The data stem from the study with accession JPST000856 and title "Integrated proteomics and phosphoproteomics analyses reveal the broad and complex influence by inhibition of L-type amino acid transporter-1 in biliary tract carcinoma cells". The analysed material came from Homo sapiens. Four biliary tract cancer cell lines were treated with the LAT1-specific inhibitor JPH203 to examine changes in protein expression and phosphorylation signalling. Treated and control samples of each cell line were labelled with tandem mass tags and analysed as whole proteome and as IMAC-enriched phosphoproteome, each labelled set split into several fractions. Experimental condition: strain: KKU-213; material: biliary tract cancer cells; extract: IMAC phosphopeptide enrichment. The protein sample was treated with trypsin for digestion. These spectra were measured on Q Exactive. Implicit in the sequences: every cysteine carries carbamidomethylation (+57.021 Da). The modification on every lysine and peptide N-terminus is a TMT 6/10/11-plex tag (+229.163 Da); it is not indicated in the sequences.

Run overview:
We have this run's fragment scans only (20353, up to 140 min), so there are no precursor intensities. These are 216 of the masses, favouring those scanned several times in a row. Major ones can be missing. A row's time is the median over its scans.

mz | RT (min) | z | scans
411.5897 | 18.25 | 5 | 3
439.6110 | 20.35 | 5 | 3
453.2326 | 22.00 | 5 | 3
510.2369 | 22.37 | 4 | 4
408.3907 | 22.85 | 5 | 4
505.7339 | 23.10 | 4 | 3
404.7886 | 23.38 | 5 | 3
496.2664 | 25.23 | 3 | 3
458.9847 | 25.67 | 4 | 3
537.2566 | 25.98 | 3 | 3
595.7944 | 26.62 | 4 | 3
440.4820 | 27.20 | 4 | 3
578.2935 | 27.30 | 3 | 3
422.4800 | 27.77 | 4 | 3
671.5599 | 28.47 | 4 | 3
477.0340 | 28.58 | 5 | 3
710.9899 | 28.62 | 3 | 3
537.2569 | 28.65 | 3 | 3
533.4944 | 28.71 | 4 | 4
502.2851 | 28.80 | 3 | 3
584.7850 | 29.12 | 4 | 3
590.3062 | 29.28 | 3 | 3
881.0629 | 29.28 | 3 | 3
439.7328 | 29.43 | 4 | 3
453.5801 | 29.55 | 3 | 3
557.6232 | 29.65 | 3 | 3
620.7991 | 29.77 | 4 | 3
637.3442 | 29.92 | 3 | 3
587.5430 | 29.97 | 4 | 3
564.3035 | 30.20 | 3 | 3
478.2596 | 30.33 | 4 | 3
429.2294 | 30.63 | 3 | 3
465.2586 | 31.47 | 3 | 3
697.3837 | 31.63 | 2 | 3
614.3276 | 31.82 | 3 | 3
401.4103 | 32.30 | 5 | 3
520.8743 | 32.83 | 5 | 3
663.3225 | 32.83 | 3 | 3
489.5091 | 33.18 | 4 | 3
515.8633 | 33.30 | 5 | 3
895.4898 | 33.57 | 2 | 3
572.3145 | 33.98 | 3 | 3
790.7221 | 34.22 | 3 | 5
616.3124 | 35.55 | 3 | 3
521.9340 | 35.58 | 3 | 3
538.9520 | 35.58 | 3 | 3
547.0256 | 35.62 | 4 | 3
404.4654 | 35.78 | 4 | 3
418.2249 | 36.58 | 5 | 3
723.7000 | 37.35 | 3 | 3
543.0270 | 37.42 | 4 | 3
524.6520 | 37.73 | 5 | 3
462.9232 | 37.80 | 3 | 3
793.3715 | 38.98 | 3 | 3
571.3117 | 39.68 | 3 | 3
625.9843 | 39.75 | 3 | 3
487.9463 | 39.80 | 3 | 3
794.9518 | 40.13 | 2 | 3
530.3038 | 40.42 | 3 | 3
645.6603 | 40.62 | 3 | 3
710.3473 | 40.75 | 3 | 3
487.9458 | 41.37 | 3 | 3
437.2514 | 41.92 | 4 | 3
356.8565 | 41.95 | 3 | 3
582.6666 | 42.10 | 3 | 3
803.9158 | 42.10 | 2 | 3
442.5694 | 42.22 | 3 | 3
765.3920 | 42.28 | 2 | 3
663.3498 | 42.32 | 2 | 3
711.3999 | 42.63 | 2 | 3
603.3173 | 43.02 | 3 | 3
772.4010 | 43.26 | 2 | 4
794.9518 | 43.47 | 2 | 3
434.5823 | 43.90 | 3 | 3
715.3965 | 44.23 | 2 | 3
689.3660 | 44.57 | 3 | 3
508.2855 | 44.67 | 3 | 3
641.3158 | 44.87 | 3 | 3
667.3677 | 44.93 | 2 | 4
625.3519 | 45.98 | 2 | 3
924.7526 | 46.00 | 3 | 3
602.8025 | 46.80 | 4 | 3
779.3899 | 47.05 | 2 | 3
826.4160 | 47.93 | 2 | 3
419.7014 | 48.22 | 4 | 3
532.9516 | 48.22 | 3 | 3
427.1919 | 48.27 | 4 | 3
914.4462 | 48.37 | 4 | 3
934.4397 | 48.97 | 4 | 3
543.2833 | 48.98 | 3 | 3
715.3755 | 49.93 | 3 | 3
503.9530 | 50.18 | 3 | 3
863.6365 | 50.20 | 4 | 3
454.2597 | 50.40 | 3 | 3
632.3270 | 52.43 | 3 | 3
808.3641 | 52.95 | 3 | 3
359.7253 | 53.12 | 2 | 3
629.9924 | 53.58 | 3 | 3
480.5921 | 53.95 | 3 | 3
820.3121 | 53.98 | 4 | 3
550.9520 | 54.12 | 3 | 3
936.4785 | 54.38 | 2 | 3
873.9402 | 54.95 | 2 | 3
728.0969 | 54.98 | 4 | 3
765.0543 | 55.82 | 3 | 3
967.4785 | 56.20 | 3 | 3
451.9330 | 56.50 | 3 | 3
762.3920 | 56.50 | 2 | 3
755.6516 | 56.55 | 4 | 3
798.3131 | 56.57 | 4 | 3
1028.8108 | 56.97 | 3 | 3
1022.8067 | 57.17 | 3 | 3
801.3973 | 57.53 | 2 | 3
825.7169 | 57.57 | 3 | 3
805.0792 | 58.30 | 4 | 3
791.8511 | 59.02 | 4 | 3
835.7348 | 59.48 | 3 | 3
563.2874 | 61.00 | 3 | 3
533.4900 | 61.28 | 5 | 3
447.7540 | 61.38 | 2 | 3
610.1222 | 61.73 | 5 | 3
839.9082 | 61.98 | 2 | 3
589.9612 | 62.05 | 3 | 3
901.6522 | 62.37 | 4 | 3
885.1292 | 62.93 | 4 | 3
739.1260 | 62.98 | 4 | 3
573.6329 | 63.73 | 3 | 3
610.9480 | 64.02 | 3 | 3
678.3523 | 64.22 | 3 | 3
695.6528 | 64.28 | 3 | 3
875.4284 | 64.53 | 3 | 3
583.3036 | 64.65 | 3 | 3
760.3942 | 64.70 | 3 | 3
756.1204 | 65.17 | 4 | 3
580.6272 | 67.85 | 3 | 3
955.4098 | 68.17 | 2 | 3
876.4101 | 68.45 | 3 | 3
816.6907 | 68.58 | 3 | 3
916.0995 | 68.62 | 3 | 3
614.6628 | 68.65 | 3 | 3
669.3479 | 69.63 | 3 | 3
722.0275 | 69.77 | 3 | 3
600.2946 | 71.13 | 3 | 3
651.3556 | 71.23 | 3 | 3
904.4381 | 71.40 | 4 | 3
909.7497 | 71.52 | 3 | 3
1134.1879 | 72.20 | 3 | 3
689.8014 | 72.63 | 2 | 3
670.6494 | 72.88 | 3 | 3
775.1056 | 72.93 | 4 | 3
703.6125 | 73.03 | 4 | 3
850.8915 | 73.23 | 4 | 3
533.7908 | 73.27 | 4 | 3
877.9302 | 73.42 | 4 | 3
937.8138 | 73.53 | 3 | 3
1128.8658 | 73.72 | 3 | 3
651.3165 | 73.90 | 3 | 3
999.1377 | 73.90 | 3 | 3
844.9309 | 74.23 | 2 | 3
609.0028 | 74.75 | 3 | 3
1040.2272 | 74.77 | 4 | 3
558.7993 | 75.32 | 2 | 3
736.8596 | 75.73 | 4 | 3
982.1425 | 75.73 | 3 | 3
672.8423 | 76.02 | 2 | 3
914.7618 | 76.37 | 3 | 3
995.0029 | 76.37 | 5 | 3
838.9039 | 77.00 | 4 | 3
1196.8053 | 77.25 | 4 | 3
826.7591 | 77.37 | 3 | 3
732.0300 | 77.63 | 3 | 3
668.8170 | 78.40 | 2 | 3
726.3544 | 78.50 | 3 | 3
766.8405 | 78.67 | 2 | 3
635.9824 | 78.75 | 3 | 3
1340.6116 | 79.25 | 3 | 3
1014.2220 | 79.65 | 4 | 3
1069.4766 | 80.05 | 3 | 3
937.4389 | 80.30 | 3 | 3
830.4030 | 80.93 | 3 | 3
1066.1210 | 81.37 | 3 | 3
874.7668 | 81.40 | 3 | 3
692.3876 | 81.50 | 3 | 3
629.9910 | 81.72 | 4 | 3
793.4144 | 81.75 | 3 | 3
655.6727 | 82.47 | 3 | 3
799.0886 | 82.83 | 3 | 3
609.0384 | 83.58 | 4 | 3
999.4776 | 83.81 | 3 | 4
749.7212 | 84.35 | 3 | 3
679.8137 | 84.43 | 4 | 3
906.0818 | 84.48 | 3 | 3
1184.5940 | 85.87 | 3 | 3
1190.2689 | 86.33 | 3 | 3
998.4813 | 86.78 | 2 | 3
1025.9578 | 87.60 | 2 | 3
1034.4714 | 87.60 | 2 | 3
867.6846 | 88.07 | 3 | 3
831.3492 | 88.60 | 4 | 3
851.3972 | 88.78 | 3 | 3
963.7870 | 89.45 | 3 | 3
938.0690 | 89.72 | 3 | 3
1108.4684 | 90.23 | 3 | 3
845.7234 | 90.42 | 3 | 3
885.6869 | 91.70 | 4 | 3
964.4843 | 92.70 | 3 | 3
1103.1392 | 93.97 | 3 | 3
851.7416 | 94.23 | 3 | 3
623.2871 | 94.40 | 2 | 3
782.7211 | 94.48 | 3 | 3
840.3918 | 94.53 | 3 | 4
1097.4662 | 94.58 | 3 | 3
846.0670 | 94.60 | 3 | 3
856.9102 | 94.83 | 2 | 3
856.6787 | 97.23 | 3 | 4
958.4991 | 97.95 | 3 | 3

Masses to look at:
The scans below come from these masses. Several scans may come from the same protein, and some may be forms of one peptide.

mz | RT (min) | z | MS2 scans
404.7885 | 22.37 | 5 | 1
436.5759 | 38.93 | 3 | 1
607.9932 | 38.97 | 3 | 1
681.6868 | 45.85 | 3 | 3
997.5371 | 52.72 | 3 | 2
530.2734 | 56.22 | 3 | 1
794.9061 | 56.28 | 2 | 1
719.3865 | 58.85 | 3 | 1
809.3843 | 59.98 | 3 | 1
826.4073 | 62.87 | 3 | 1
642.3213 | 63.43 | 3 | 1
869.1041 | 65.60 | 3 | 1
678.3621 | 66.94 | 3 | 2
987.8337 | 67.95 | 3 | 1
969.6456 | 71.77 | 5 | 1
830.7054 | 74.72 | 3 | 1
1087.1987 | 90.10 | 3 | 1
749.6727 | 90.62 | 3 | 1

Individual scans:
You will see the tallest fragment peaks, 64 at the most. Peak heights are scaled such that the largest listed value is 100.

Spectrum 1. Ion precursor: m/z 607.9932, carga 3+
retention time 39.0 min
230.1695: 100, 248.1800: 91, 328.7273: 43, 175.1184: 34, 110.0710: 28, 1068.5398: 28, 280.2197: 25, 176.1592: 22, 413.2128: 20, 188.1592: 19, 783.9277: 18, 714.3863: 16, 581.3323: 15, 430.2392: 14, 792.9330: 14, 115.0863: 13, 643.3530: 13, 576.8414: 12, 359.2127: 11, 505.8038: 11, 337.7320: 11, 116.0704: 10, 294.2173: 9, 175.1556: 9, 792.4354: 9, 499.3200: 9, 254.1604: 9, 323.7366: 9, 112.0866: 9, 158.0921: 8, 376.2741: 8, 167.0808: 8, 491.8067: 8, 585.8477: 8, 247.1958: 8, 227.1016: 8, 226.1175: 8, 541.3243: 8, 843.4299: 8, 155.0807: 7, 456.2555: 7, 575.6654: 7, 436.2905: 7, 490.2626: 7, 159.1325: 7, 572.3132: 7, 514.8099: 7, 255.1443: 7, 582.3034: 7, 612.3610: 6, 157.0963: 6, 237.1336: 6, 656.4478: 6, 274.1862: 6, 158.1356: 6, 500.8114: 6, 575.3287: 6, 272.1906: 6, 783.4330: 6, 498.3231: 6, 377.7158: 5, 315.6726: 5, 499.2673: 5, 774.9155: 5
Putative IDs: {"KS[+79.9663]PQEAAAAPGTR": "99%"}
Peak assignments: 112.0866 [immonium R-NH3], 158.0921 [y1-NH3], 175.1184 [y1], 226.1175 [APG internal], 230.1695 [whole tag], 294.2173 [b1++], 328.7273 [b2-H3PO4++], 377.7158 [b2++], 413.2128 [y4-NH3], 430.2392 [y4], 505.8038 [b5-H3PO4++], 541.3243 [b6-H3PO4++], 572.3132 [y6], 575.3287 [p-H3PO4+++], 575.6654 [p-H3PO4+++ isotope], 576.8414 [b7-H3PO4++], 612.3610 [b8-H3PO4++], 643.3530 [y7], 656.4478 [b2-H3PO4], 714.3863 [y8], 843.4299 [y9], 1068.5398 [y11]

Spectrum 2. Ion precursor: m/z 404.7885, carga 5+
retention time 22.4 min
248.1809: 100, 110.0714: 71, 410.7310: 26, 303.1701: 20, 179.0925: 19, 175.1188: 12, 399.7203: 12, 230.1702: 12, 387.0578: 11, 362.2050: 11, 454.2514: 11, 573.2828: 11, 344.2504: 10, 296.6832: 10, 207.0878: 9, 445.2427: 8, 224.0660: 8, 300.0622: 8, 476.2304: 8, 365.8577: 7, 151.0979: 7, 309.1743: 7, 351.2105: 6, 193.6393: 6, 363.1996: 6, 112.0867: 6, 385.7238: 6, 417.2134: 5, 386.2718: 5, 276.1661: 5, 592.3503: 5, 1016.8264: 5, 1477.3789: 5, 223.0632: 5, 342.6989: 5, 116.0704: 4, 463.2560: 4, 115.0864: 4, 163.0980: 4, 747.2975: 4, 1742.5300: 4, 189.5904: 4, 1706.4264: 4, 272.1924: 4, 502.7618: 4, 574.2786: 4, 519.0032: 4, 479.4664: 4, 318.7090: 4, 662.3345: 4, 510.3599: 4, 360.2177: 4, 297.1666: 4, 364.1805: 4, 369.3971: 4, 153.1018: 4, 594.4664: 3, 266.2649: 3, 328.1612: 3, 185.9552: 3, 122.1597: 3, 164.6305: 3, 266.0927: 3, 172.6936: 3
Putative IDs: unidentified

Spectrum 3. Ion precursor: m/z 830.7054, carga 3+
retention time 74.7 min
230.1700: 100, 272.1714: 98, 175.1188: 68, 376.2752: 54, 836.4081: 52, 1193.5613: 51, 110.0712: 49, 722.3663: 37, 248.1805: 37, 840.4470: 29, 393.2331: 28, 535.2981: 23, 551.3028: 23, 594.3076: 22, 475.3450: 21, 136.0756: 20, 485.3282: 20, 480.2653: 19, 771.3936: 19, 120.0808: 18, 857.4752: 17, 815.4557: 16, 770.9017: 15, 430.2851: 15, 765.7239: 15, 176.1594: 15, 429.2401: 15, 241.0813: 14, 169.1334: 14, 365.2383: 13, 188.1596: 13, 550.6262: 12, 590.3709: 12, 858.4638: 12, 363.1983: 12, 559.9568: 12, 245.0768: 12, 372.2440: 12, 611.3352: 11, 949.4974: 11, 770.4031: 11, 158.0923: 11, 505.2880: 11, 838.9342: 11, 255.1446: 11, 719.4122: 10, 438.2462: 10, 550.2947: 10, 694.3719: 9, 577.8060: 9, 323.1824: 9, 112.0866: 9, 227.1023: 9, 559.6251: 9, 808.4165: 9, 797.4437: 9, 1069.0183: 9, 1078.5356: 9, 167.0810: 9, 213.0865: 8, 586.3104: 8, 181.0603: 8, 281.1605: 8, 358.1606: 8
Putative IDs: {"YSNQNLEDLMPS[+79.9663]RPPS[+79.9663]PR": "99%"}
Peak assignments: 112.0866 [immonium R-NH3], 136.0756 [immonium Y], 158.0923 [y1-NH3], 175.1188 [y1], 230.1700 [whole tag], 255.1446 [y2-NH3], 272.1714 [y2], 358.1606 [LED internal], 365.2383 [a1], 393.2331 [b1], 438.2462 [y4-H3PO4], 480.2653 [b2], 535.2981 [y5-H3PO4], 594.3076 [b3], 694.3719 [a4], 722.3663 [b4], 808.4165 [a5], 836.4081 [b5], 949.4974 [b6], 1078.5356 [b7], 1193.5613 [b8]

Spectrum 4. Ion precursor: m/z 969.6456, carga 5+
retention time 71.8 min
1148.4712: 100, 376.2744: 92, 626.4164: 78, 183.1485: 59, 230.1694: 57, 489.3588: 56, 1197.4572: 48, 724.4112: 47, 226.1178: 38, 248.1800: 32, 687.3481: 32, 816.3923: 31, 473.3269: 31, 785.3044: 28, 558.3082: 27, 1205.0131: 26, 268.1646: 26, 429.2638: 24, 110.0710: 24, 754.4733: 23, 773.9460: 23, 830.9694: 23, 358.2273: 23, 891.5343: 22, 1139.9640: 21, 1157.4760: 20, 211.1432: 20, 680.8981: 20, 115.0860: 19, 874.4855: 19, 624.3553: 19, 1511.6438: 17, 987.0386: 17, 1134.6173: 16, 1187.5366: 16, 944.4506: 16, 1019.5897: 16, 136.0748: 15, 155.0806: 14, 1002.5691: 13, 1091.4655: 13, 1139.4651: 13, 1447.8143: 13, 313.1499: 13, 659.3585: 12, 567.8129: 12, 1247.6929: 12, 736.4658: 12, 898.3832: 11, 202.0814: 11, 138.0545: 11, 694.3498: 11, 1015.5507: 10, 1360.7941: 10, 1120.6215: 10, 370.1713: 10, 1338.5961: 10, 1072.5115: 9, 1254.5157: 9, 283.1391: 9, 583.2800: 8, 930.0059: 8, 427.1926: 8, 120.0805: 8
Putative IDs: {"GAAEEEQQDS[+79.9663]GS[+79.9663]EPRGDEDDIPLGPQSNVSLLDQHQHLK": "99%"}
Peak assignments: 110.0710 [immonium H], 155.0806 [GP internal], 183.1485 [IP-CO internal], 202.0814 [SN internal], 211.1432 [IP internal], 226.1178 [PQ internal], 230.1694 [whole tag], 268.1646 [PLG internal], 283.1391 [GPQ internal], 313.1499 [PQS internal], 358.2273 [b2], 370.1713 [GPQS internal], 376.2744 [y1], 427.1926 [PQSN internal], 429.2638 [b3], 489.3588 [y2], 558.3082 [b4], 567.8129 [y7++], 624.3553 [y8++], 626.4164 [y3], 659.3585 [a5], 680.8981 [y9++], 687.3481 [b5], 724.4112 [y10++], 736.4658 [y4-H2O], 754.4733 [y4], 773.9460 [y11++], 816.3923 [b6], 830.9694 [y12++], 874.4855 [y13++], 891.5343 [y5], 930.0059 [y14-NH3++], 944.4506 [b7], 987.0386 [y15++], 1002.5691 [y6-NH3], 1015.5507 [y16++], 1019.5897 [y6], 1072.5115 [b8], 1120.6215 [y18++], 1134.6173 [y7], 1187.5366 [b9], 1197.4572 [b20-H3PO4++], 1247.6929 [y8], 1360.7941 [y9], 1447.8143 [y10]

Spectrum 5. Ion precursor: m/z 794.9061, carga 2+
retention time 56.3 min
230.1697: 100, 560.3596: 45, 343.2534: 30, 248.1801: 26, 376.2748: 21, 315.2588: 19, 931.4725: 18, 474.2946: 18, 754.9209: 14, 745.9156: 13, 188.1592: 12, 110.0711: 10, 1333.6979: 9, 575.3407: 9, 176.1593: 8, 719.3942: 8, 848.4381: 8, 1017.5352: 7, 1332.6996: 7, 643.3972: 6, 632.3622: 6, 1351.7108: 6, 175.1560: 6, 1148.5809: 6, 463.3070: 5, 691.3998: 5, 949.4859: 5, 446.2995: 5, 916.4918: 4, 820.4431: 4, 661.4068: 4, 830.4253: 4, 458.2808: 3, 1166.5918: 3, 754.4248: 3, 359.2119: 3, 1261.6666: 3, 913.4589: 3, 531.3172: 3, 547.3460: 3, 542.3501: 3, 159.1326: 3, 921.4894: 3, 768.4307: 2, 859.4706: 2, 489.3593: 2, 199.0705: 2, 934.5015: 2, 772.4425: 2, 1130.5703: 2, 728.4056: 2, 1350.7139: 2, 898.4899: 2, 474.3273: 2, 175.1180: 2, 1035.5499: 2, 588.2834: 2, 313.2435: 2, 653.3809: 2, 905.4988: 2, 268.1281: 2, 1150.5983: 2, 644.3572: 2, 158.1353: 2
Putative IDs: {"LMTGSET[+79.9663]PSK": "99%"}
Peak assignments: 230.1697 [whole tag], 315.2588 [a1], 343.2534 [b1], 376.2748 [y1], 446.2995 [a2], 463.3070 [y2], 474.2946 [b2], 542.3501 [y3-H2O], 547.3460 [a3], 560.3596 [y3], 575.3407 [b3], 632.3622 [b4], 643.3972 [y4-H3PO4], 691.3998 [a5], 719.3942 [b5], 745.9156 [p-H3PO4++], 772.4425 [y5-H3PO4], 820.4431 [a6], 830.4253 [b6-H2O], 848.4381 [b6], 859.4706 [y6-H3PO4], 916.4918 [y7-H3PO4], 931.4725 [b7-H3PO4], 1017.5352 [y8-H3PO4], 1148.5809 [y9-H3PO4]

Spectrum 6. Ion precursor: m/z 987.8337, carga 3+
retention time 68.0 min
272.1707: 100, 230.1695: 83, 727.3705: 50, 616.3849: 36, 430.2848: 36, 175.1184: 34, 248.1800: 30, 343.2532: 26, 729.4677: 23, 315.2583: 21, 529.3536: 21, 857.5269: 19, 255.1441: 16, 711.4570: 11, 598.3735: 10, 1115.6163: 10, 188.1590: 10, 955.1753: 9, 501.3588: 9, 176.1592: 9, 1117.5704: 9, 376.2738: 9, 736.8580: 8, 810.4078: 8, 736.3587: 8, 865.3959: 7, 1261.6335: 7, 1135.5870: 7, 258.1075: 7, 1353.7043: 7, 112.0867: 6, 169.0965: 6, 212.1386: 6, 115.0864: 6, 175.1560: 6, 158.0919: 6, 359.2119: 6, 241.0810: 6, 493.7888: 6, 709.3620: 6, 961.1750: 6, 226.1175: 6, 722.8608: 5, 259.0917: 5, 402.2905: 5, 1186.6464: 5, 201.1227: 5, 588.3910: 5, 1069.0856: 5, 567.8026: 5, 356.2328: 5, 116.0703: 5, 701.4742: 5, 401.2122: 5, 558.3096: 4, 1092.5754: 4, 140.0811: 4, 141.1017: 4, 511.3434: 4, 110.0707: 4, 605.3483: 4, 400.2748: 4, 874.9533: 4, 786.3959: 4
Putative IDs: {"ISVSLQEEASGGSLAAPART[+79.9663]PTQEPR": "95%"}
Peak assignments: 112.0867 [immonium R-NH3], 141.1017 [AP-CO internal], 158.0919 [y1-NH3], 169.0965 [AP internal], 175.1184 [y1], 201.1227 [SL internal], 230.1695 [whole tag], 241.0810 [EE-H2O internal], 255.1441 [y2-NH3], 258.1075 [QE internal], 259.0917 [EE internal], 272.1707 [y2], 315.2583 [a1], 343.2532 [b1], 401.2122 [y3], 402.2905 [a2], 430.2848 [b2], 501.3588 [a3], 511.3434 [b3-H2O], 529.3536 [b3], 567.8026 [y10-H3PO4++], 588.3910 [a4], 598.3735 [b4-H2O], 616.3849 [b4], 701.4742 [a5], 709.3620 [y6-H2O], 711.4570 [b5-H2O], 727.3705 [y6], 729.4677 [b5], 810.4078 [y7-H3PO4], 857.5269 [b6], 874.9533 [y18-H3PO4++], 955.1753 [p-H3PO4+++], 1115.6163 [b8], 1186.6464 [b9]

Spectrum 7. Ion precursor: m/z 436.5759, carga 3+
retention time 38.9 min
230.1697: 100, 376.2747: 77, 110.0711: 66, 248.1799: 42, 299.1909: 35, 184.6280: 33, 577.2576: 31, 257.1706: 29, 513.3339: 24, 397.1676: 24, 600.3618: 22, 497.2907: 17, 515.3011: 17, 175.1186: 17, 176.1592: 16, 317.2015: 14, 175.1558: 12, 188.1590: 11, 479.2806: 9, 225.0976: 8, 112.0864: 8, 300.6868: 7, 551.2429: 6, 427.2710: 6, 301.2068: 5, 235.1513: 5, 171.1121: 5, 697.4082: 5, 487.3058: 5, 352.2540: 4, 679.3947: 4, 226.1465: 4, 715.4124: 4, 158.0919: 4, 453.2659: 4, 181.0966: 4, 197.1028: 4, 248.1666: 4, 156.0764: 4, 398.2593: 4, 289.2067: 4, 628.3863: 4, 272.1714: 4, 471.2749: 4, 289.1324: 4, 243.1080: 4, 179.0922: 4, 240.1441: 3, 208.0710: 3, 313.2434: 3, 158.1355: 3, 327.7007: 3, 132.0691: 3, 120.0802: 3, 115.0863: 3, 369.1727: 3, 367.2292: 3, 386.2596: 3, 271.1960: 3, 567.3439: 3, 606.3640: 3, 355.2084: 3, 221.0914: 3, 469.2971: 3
Putative IDs: {"S[+79.9663]PTISHK": "95%"}
Peak assignments: 110.0711 [immonium H], 230.1697 [whole tag], 257.1706 [y2++], 272.1714 [y5+++], 300.6868 [y3++], 369.1727 [a1], 376.2747 [y1], 397.1676 [b1], 497.2907 [b3-H3PO4], 513.3339 [y2], 577.2576 [b3-H2O], 600.3618 [y3], 697.4082 [b5-H3PO4]

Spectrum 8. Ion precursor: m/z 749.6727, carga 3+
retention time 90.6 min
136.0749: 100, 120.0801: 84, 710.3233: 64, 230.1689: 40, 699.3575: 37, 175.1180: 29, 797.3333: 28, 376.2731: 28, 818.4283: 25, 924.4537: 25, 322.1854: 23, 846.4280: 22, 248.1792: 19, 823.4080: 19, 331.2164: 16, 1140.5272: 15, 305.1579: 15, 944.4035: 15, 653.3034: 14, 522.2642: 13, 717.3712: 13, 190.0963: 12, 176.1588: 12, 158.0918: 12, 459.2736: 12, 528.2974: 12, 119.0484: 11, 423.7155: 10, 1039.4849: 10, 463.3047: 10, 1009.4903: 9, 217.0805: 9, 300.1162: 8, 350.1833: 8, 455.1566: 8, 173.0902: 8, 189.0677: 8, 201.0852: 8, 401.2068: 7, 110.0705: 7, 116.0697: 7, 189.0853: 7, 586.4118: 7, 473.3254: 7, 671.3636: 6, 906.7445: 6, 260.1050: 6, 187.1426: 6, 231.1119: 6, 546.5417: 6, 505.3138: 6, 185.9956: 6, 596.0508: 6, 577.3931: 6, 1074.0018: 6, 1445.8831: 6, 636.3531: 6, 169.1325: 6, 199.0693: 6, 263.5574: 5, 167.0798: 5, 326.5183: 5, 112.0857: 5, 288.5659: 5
Putative IDs: {"TQS[+79.9663]GNFYTDTLGMAEFR": "99%"}
Peak assignments: 112.0857 [immonium R-NH3], 120.0801 [immonium F], 136.0749 [immonium Y], 158.0918 [y1-NH3], 173.0902 [AE-CO internal], 175.1180 [y1], 189.0677 [GM internal], 189.0853 [TD-CO internal], 199.0693 [TD-H2O internal], 201.0852 [AE internal], 217.0805 [TD internal], 230.1689 [whole tag], 260.1050 [GMA internal], 305.1579 [y2-NH3], 322.1854 [y2], 331.2164 [b1], 459.2736 [b2], 522.2642 [y4], 528.2974 [b3-H3PO4], 653.3034 [y5], 699.3575 [b5-H3PO4], 710.3233 [y6], 797.3333 [b5], 823.4080 [y7], 846.4280 [b6-H3PO4], 924.4537 [y8], 944.4035 [b6], 1009.4903 [b7-H3PO4], 1039.4849 [y9], 1140.5272 [y10]

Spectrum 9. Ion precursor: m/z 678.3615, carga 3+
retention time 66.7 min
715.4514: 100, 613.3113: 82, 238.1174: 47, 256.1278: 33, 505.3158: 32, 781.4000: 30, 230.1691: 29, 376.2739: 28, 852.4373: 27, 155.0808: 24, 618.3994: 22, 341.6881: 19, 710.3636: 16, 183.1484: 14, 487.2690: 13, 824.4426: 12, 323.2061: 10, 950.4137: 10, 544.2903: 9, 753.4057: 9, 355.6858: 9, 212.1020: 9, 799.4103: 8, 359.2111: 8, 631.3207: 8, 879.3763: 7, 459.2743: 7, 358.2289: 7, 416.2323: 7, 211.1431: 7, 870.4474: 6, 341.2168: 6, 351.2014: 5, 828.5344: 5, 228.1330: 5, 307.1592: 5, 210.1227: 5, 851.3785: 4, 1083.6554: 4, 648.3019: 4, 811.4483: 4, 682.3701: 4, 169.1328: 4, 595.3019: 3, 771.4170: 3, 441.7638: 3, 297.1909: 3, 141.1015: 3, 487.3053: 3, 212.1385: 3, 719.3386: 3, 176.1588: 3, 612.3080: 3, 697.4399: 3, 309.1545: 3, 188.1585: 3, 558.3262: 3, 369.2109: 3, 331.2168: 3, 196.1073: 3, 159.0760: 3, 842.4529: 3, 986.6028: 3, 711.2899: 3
Putative IDs: {"EGAGS[+79.9663]PAAPGTLPLEK": "99%"}
Peak assignments: 155.0808 [PG internal], 159.0760 [GT internal], 183.1484 [LP-CO internal], 211.1431 [LP internal], 230.1691 [whole tag], 238.1174 [PGT-H2O internal], 256.1278 [PGT internal], 331.2168 [a1], 358.2289 [y4++], 359.2111 [b1], 369.2109 [PGTL internal], 376.2739 [y1], 416.2323 [b2], 459.2743 [a3], 487.2690 [b3], 487.3053 [y2-H2O], 505.3158 [y2], 544.2903 [b4], 613.3113 [b5-H3PO4], 618.3994 [y3], 697.4399 [y4-H2O], 710.3636 [b6-H3PO4], 711.2899 [b5], 715.4514 [y4], 781.4000 [b7-H3PO4], 828.5344 [y5], 851.3785 [a7], 852.4373 [b8-H3PO4], 879.3763 [b7], 950.4137 [b8], 986.6028 [y7], 1083.6554 [y8]

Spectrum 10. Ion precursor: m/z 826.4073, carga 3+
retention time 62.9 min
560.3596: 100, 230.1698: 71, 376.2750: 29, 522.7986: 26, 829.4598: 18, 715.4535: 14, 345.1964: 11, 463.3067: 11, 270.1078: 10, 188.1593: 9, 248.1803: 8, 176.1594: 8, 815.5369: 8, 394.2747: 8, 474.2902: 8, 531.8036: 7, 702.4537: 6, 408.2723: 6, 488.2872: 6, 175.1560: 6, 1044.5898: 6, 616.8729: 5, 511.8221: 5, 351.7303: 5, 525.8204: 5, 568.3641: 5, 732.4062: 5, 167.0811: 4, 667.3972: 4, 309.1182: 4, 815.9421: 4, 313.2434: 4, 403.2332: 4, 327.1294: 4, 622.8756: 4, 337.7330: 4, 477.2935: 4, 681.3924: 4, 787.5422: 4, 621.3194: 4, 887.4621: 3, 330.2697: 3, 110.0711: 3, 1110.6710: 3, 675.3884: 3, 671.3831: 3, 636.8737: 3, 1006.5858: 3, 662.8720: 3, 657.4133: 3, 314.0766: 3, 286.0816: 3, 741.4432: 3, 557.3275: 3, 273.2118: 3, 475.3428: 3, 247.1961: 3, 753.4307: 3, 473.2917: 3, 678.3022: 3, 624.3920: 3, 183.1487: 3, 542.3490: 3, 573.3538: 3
Putative IDs: {"DKLCS[+79.9663]PLS[+79.9663]EPGDPSK": "99%"}
Peak assignments: 230.1698 [whole tag], 270.1078 [PGD internal], 345.1964 [b1], 351.7303 [b2++], 376.2750 [y1], 408.2723 [b3++], 463.3067 [y2], 488.2872 [b4++], 522.7986 [b5-H3PO4++], 542.3490 [y3-H2O], 560.3596 [y3], 675.3884 [y4], 702.4537 [b2], 732.4062 [y5], 787.5422 [a3], 815.5369 [b3], 829.4598 [y6], 1044.5898 [b5-H3PO4]

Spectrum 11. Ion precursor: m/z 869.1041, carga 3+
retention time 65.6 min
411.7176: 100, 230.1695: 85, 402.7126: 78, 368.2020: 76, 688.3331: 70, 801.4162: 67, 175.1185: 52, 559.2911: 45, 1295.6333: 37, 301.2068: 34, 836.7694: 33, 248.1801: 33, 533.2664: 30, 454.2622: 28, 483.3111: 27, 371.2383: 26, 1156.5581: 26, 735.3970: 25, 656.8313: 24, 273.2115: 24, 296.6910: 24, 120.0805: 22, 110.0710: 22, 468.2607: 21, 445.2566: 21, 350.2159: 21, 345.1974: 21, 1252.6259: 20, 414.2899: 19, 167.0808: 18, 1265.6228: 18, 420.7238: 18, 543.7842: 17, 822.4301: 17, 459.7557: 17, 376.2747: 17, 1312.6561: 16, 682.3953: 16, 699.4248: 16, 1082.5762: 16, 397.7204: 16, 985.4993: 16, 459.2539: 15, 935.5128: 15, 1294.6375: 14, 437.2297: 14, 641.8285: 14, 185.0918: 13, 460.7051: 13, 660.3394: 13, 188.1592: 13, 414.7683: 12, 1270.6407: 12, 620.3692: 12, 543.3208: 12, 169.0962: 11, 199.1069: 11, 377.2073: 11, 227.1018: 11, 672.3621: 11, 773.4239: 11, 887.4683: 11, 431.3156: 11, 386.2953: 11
Putative IDs: {"ALS[+79.9663]HDSIFIPESGQDATRPVR": "75%", "ALSHDS[+79.9663]IFIPESGQDATRPVR": "25%"}
The site of the modification is ambiguous.
Peak assignments (top candidate): 110.0710 [immonium H], 120.0805 [immonium F], 175.1185 [y1], 199.1069 [PE-CO internal], 227.1018 [PE internal], 230.1695 [whole tag], 273.2115 [a1], 301.2068 [b1], 350.2159 [y6++], 368.2020 [b5-H3PO4++], 371.2383 [y3], 386.2953 [a2], 411.7176 [b6-H3PO4++], 414.2899 [b2], 460.7051 [b6++], 468.2607 [b7-H3PO4++], 483.3111 [b3-H3PO4], 543.7842 [y10++], 620.3692 [b4-H3PO4], 656.8313 [y12++], 682.3953 [y6-NH3], 699.4248 [y6], 735.3970 [b5-H3PO4], 822.4301 [b6-H3PO4], 935.5128 [b7-H3PO4], 1082.5762 [b8-H3PO4], 1294.6375 [y12-H2O], 1295.6333 [y12-NH3], 1312.6561 [y12]

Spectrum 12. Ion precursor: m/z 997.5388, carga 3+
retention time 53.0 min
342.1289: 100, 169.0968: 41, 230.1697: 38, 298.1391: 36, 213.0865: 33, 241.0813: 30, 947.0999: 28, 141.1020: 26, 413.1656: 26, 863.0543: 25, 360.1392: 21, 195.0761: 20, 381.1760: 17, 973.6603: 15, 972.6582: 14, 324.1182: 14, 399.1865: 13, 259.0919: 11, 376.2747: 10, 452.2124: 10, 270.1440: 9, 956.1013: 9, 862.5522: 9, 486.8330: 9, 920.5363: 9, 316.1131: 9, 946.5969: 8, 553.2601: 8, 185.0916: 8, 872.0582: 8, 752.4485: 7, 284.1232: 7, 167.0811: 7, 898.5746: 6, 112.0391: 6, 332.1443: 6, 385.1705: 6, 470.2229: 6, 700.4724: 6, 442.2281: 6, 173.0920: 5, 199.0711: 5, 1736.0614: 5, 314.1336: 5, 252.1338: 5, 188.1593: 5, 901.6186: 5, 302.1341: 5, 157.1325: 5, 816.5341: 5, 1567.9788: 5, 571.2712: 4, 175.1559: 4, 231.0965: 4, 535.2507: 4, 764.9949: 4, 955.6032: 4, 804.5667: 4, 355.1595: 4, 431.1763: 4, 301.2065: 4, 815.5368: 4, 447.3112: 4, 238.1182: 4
Putative IDs: no peptide assigned

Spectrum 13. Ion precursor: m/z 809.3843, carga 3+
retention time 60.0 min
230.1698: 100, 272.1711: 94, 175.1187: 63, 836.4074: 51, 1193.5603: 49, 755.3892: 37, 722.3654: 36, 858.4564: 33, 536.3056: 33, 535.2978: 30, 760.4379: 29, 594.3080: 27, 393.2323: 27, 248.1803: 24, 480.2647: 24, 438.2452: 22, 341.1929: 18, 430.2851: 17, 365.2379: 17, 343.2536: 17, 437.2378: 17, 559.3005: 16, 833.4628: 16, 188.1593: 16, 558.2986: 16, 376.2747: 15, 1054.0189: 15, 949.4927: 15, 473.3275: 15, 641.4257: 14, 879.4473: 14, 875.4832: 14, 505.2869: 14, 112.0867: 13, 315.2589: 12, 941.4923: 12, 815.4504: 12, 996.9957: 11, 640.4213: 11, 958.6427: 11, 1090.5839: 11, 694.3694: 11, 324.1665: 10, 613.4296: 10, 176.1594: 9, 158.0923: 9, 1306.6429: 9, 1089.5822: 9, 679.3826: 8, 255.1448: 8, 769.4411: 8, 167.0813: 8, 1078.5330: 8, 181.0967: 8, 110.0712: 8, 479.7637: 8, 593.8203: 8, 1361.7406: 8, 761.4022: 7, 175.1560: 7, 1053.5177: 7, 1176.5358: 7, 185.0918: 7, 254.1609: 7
Compared with scan 3, the neutral mass is about 63.96 Da lighter. Shared peaks include that scan's b3, b4, b5, b6, b7, b8, y1 and y2.
Putative IDs: {"YSNQNLEDLM[+15.9949]PSRPPS[+79.9663]PR": "99%"}
Peak assignments: 112.0867 [immonium R-NH3], 158.0923 [y1-NH3], 167.0813 [PS-H2O internal], 175.1187 [y1], 185.0918 [PS internal], 230.1698 [whole tag], 254.1609 [y2-H2O], 255.1448 [y2-NH3], 272.1711 [y2], 341.1929 [y3-H3PO4], 365.2379 [a1], 393.2323 [b1], 438.2452 [y4-H3PO4], 480.2647 [b2], 535.2978 [y5-H3PO4], 594.3080 [b3], 694.3694 [a4], 722.3654 [b4], 836.4074 [b5], 875.4832 [y8-H3PO4], 949.4927 [b6], 1078.5330 [b7], 1176.5358 [b8-NH3], 1193.5603 [b8], 1306.6429 [b9]

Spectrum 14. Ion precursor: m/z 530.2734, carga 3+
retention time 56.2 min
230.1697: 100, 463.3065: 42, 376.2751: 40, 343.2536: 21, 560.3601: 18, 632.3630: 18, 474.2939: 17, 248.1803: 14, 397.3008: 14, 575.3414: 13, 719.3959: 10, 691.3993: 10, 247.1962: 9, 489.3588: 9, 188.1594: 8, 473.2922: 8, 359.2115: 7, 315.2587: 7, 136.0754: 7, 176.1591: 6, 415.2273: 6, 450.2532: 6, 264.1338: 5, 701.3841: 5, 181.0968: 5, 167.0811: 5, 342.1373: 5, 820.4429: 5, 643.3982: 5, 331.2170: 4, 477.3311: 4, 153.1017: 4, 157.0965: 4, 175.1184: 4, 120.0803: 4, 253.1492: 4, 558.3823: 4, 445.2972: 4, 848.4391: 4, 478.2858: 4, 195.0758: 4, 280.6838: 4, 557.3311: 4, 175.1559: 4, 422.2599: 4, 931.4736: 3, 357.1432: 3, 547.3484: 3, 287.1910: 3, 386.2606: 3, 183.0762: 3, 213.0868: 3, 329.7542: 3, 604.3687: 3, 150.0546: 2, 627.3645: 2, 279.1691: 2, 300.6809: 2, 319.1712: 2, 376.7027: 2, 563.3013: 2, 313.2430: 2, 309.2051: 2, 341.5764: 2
Same neutral mass as scan 5, at another charge and at about the same time. The peaks in common include that scan's b2, b3, b4, b5, b6, y1, y2 and y3.
Putative IDs: {"LMTGSET[+79.9663]PSK": "99%"}
Peak assignments: 230.1697 [whole tag], 280.6838 [y3++], 315.2587 [a1], 343.2536 [b1], 376.2751 [y1], 445.2972 [y2-H2O], 463.3065 [y2], 474.2939 [b2], 547.3484 [a3], 557.3311 [b3-H2O], 560.3601 [y3], 575.3414 [b3], 604.3687 [a4], 632.3630 [b4], 643.3982 [y4-H3PO4], 691.3993 [a5], 701.3841 [b5-H2O], 719.3959 [b5], 820.4429 [a6], 848.4391 [b6], 931.4736 [b7-H3PO4]

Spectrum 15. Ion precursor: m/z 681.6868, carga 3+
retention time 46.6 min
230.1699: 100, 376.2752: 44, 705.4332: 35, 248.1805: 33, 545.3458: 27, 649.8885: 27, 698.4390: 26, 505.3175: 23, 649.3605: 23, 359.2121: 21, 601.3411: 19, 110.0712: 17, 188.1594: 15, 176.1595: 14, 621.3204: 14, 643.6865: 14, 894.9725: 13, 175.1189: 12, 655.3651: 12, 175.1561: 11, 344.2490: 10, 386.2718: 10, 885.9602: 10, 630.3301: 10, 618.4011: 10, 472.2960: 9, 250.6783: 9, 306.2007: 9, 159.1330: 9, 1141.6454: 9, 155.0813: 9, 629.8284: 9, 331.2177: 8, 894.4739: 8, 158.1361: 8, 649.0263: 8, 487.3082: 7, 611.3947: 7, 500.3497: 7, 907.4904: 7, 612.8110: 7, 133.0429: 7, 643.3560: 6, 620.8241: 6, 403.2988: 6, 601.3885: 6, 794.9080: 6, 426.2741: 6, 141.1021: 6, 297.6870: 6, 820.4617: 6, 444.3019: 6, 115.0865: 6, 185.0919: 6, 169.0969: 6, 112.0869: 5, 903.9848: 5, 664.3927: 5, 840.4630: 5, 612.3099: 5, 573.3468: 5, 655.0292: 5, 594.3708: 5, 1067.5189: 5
Putative IDs: {"RRS[+79.9663]PGLCSDSLEK": "99%"}
Peak assignments: 112.0869 [immonium R-NH3], 133.0429 [immonium C(cam)], 230.1699 [whole tag], 306.2007 [b3-H3PO4++], 376.2752 [y1], 386.2718 [b1], 487.3082 [y2-H2O], 505.3175 [y2], 611.3947 [b3-H3PO4], 618.4011 [y3], 620.8241 [b9-H3PO4++], 649.0263 [p-H3PO4+++], 705.4332 [y4], 820.4617 [y5], 907.4904 [y6], 1067.5189 [y7]

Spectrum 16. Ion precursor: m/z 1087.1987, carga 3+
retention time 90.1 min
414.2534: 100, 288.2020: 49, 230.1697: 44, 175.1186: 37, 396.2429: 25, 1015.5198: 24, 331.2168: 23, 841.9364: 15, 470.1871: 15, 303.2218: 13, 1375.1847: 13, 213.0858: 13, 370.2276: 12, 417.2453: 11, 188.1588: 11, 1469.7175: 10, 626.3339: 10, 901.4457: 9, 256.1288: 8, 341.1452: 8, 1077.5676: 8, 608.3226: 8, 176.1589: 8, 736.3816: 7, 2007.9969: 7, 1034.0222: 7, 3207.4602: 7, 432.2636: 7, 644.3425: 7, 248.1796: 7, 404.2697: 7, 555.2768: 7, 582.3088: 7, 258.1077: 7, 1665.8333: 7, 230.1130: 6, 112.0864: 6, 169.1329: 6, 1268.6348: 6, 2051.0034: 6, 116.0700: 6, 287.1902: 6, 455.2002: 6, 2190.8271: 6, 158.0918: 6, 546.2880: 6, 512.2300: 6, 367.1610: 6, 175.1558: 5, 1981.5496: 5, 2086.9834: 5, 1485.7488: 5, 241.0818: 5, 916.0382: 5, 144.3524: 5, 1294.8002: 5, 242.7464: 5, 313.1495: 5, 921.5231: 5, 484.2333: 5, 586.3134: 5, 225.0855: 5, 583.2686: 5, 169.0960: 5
Putative IDs: {"TT[+79.9663]PDQELVPASEPVWERPWSVEEIR": "60%", "TTPDQELVPAS[+79.9663]EPVWERPWSVEEIR": "25%"}
The site of the modification is ambiguous.
Peak assignments (top candidate): 112.0864 [immonium R-NH3], 158.0918 [y1-NH3], 169.0960 [PA internal], 175.1186 [y1], 213.0858 [PD internal], 230.1130 [QE-CO internal], 230.1697 [whole tag], 256.1288 [PAS internal], 258.1077 [QE internal], 288.2020 [y2], 303.2218 [a1], 331.2168 [b1], 341.1452 [PDQ internal], 414.2534 [b2-H3PO4], 417.2453 [y3], 470.1871 [PDQE internal], 484.2333 [a2], 512.2300 [b2], 546.2880 [y4], 583.2686 [PDQEL internal], 586.3134 [y9++], 626.3339 [b4-H3PO4], 841.9364 [y13++], 901.4457 [y7-NH3], 1015.5198 [y8], 1034.0222 [y17++], 1268.6348 [y21++], 1469.7175 [y11-NH3], 1665.8333 [y13-NH3]

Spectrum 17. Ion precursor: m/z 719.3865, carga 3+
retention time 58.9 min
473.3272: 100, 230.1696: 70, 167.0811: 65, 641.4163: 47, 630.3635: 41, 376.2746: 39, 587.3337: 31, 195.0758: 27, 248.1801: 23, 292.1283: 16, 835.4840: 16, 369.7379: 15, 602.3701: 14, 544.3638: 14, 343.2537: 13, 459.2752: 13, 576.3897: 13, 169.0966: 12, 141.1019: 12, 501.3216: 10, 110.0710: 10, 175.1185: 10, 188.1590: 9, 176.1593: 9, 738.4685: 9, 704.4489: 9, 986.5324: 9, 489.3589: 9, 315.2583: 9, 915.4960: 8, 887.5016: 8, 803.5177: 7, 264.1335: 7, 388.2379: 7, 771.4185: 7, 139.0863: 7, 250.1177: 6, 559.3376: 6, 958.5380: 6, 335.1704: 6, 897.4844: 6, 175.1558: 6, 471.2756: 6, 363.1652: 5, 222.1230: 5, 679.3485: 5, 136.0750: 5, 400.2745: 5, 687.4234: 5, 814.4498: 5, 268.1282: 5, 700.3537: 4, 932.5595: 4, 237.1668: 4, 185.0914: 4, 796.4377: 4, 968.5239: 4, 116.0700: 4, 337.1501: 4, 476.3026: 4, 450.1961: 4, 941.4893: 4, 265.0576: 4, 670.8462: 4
Putative IDs: {"IGTEPSTAPAPS[+79.9663]PPAPK": "99%"}
Peak assignments: 230.1696 [whole tag], 237.1668 [y2++], 315.2583 [a1], 343.2537 [b1], 369.7379 [y5++], 376.2746 [y1], 400.2745 [b2], 473.3272 [y2], 501.3216 [b3], 544.3638 [y3], 602.3701 [a4], 630.3635 [b4], 641.4163 [y4], 738.4685 [y5], 796.4377 [b6-H2O], 814.4498 [b6], 887.5016 [a7], 897.4844 [b7-H2O], 915.4960 [b7], 958.5380 [a8], 968.5239 [b8-H2O], 986.5324 [b8]

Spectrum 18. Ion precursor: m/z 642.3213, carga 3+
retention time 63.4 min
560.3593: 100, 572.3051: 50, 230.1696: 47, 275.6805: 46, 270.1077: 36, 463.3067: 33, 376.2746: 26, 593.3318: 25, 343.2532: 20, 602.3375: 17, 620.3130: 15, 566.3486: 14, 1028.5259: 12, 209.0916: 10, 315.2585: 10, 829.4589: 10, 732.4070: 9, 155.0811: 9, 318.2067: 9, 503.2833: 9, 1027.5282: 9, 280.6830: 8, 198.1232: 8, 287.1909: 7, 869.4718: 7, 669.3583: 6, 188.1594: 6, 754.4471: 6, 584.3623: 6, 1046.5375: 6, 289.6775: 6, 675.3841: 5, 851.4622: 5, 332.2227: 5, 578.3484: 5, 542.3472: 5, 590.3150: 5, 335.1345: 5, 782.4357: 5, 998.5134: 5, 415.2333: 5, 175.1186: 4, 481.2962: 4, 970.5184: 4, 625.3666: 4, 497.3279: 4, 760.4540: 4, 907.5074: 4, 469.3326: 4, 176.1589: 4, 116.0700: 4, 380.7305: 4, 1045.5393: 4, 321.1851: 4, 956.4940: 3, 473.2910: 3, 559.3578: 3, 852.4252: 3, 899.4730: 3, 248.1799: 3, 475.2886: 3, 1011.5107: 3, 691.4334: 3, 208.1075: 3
Compared with scan 10, the neutral mass is about 552.26 Da lighter. Shared peaks include that scan's y1, y2, y3, y4, y5 and y6.
Putative IDs: {"LCS[+79.9663]PLSEPGDPSK": "95%", "LCSPLS[+79.9663]EPGDPSK": "5%"}
The site of the modification is ambiguous.
Peak assignments (top candidate): 155.0811 [PG internal], 230.1696 [whole tag], 270.1077 [PGD internal], 280.6830 [y3++], 315.2585 [a1], 343.2532 [b1], 376.2746 [y1], 415.2333 [y6++], 463.3067 [y2], 475.2886 [a2], 503.2833 [b2], 542.3472 [y3-H2O], 560.3593 [y3], 572.3051 [b3-H3PO4], 669.3583 [b4-H3PO4], 675.3841 [y4], 732.4070 [y5], 782.4357 [b5-H3PO4], 829.4589 [y6], 869.4718 [b6-H3PO4], 998.5134 [b7-H3PO4], 1027.5282 [y8-H2O], 1045.5393 [y8]

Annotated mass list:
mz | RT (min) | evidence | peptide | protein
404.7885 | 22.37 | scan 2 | not assigned | -
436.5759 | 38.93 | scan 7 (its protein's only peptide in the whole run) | S[+79.9663]PTISHK | SLC33A1 (rests on one peptide)
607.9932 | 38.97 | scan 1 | KS[+79.9663]PQEAAAAPGTR | CRACDL
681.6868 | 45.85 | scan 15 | RRS[+79.9663]PGLCSDSLEK | ZNF318
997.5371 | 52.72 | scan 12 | not assigned | -
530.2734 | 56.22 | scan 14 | LMTGSET[+79.9663]PSK | ZNF318
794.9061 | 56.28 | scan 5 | LMTGSET[+79.9663]PSK | ZNF318
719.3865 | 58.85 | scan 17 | IGTEPSTAPAPS[+79.9663]PPAPK | CRACDL
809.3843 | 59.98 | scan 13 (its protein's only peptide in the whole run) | YSNQNLEDLM[+15.9949]PSRPPS[+79.9663]PR | FAT2 (rests on one peptide)
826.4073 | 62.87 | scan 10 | DKLCS[+79.9663]PLS[+79.9663]EPGDPSK | ZNF318
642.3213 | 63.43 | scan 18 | LCS[+79.9663]PLSEPGDPSK (site uncertain) | ZNF318
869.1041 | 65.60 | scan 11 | ALS[+79.9663]HDSIFIPESGQDATRPVR (site uncertain) | CRACDL
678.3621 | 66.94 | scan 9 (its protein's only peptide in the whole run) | EGAGS[+79.9663]PAAPGTLPLEK | SOX15 (rests on one peptide)
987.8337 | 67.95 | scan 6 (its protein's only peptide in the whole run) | ISVSLQEEASGGSLAAPART[+79.9663]PTQEPR | PNPLA6 (rests on one peptide)
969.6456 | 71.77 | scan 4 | GAAEEEQQDS[+79.9663]GS[+79.9663]EPRGDEDDIPLGPQSNVSLLDQHQHLK | DDX41
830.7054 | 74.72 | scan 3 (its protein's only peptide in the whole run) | YSNQNLEDLMPS[+79.9663]RPPS[+79.9663]PR | FAT2 (rests on one peptide)
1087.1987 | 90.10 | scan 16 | TT[+79.9663]PDQELVPASEPVWERPWSVEEIR (site uncertain) | WASHC2C
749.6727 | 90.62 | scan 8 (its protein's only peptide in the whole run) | TQS[+79.9663]GNFYTDTLGMAEFR | PPFIBP2 (rests on one peptide)

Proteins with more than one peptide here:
- Scans 1, 11 and 17: 3 peptides of CRACD-like protein (CRACDL, Q6NV74). These scans cover residues 90-110, 479-495 and 652-664 of its 962 residues.
- Scans 5, 10, 14, 15 and 18: 4 peptides of Zinc finger protein 318 (ZNF318, Q5VUA4). These scans cover residues 134-146, 1841-1850 and 2185-2199 of its 2279 residues.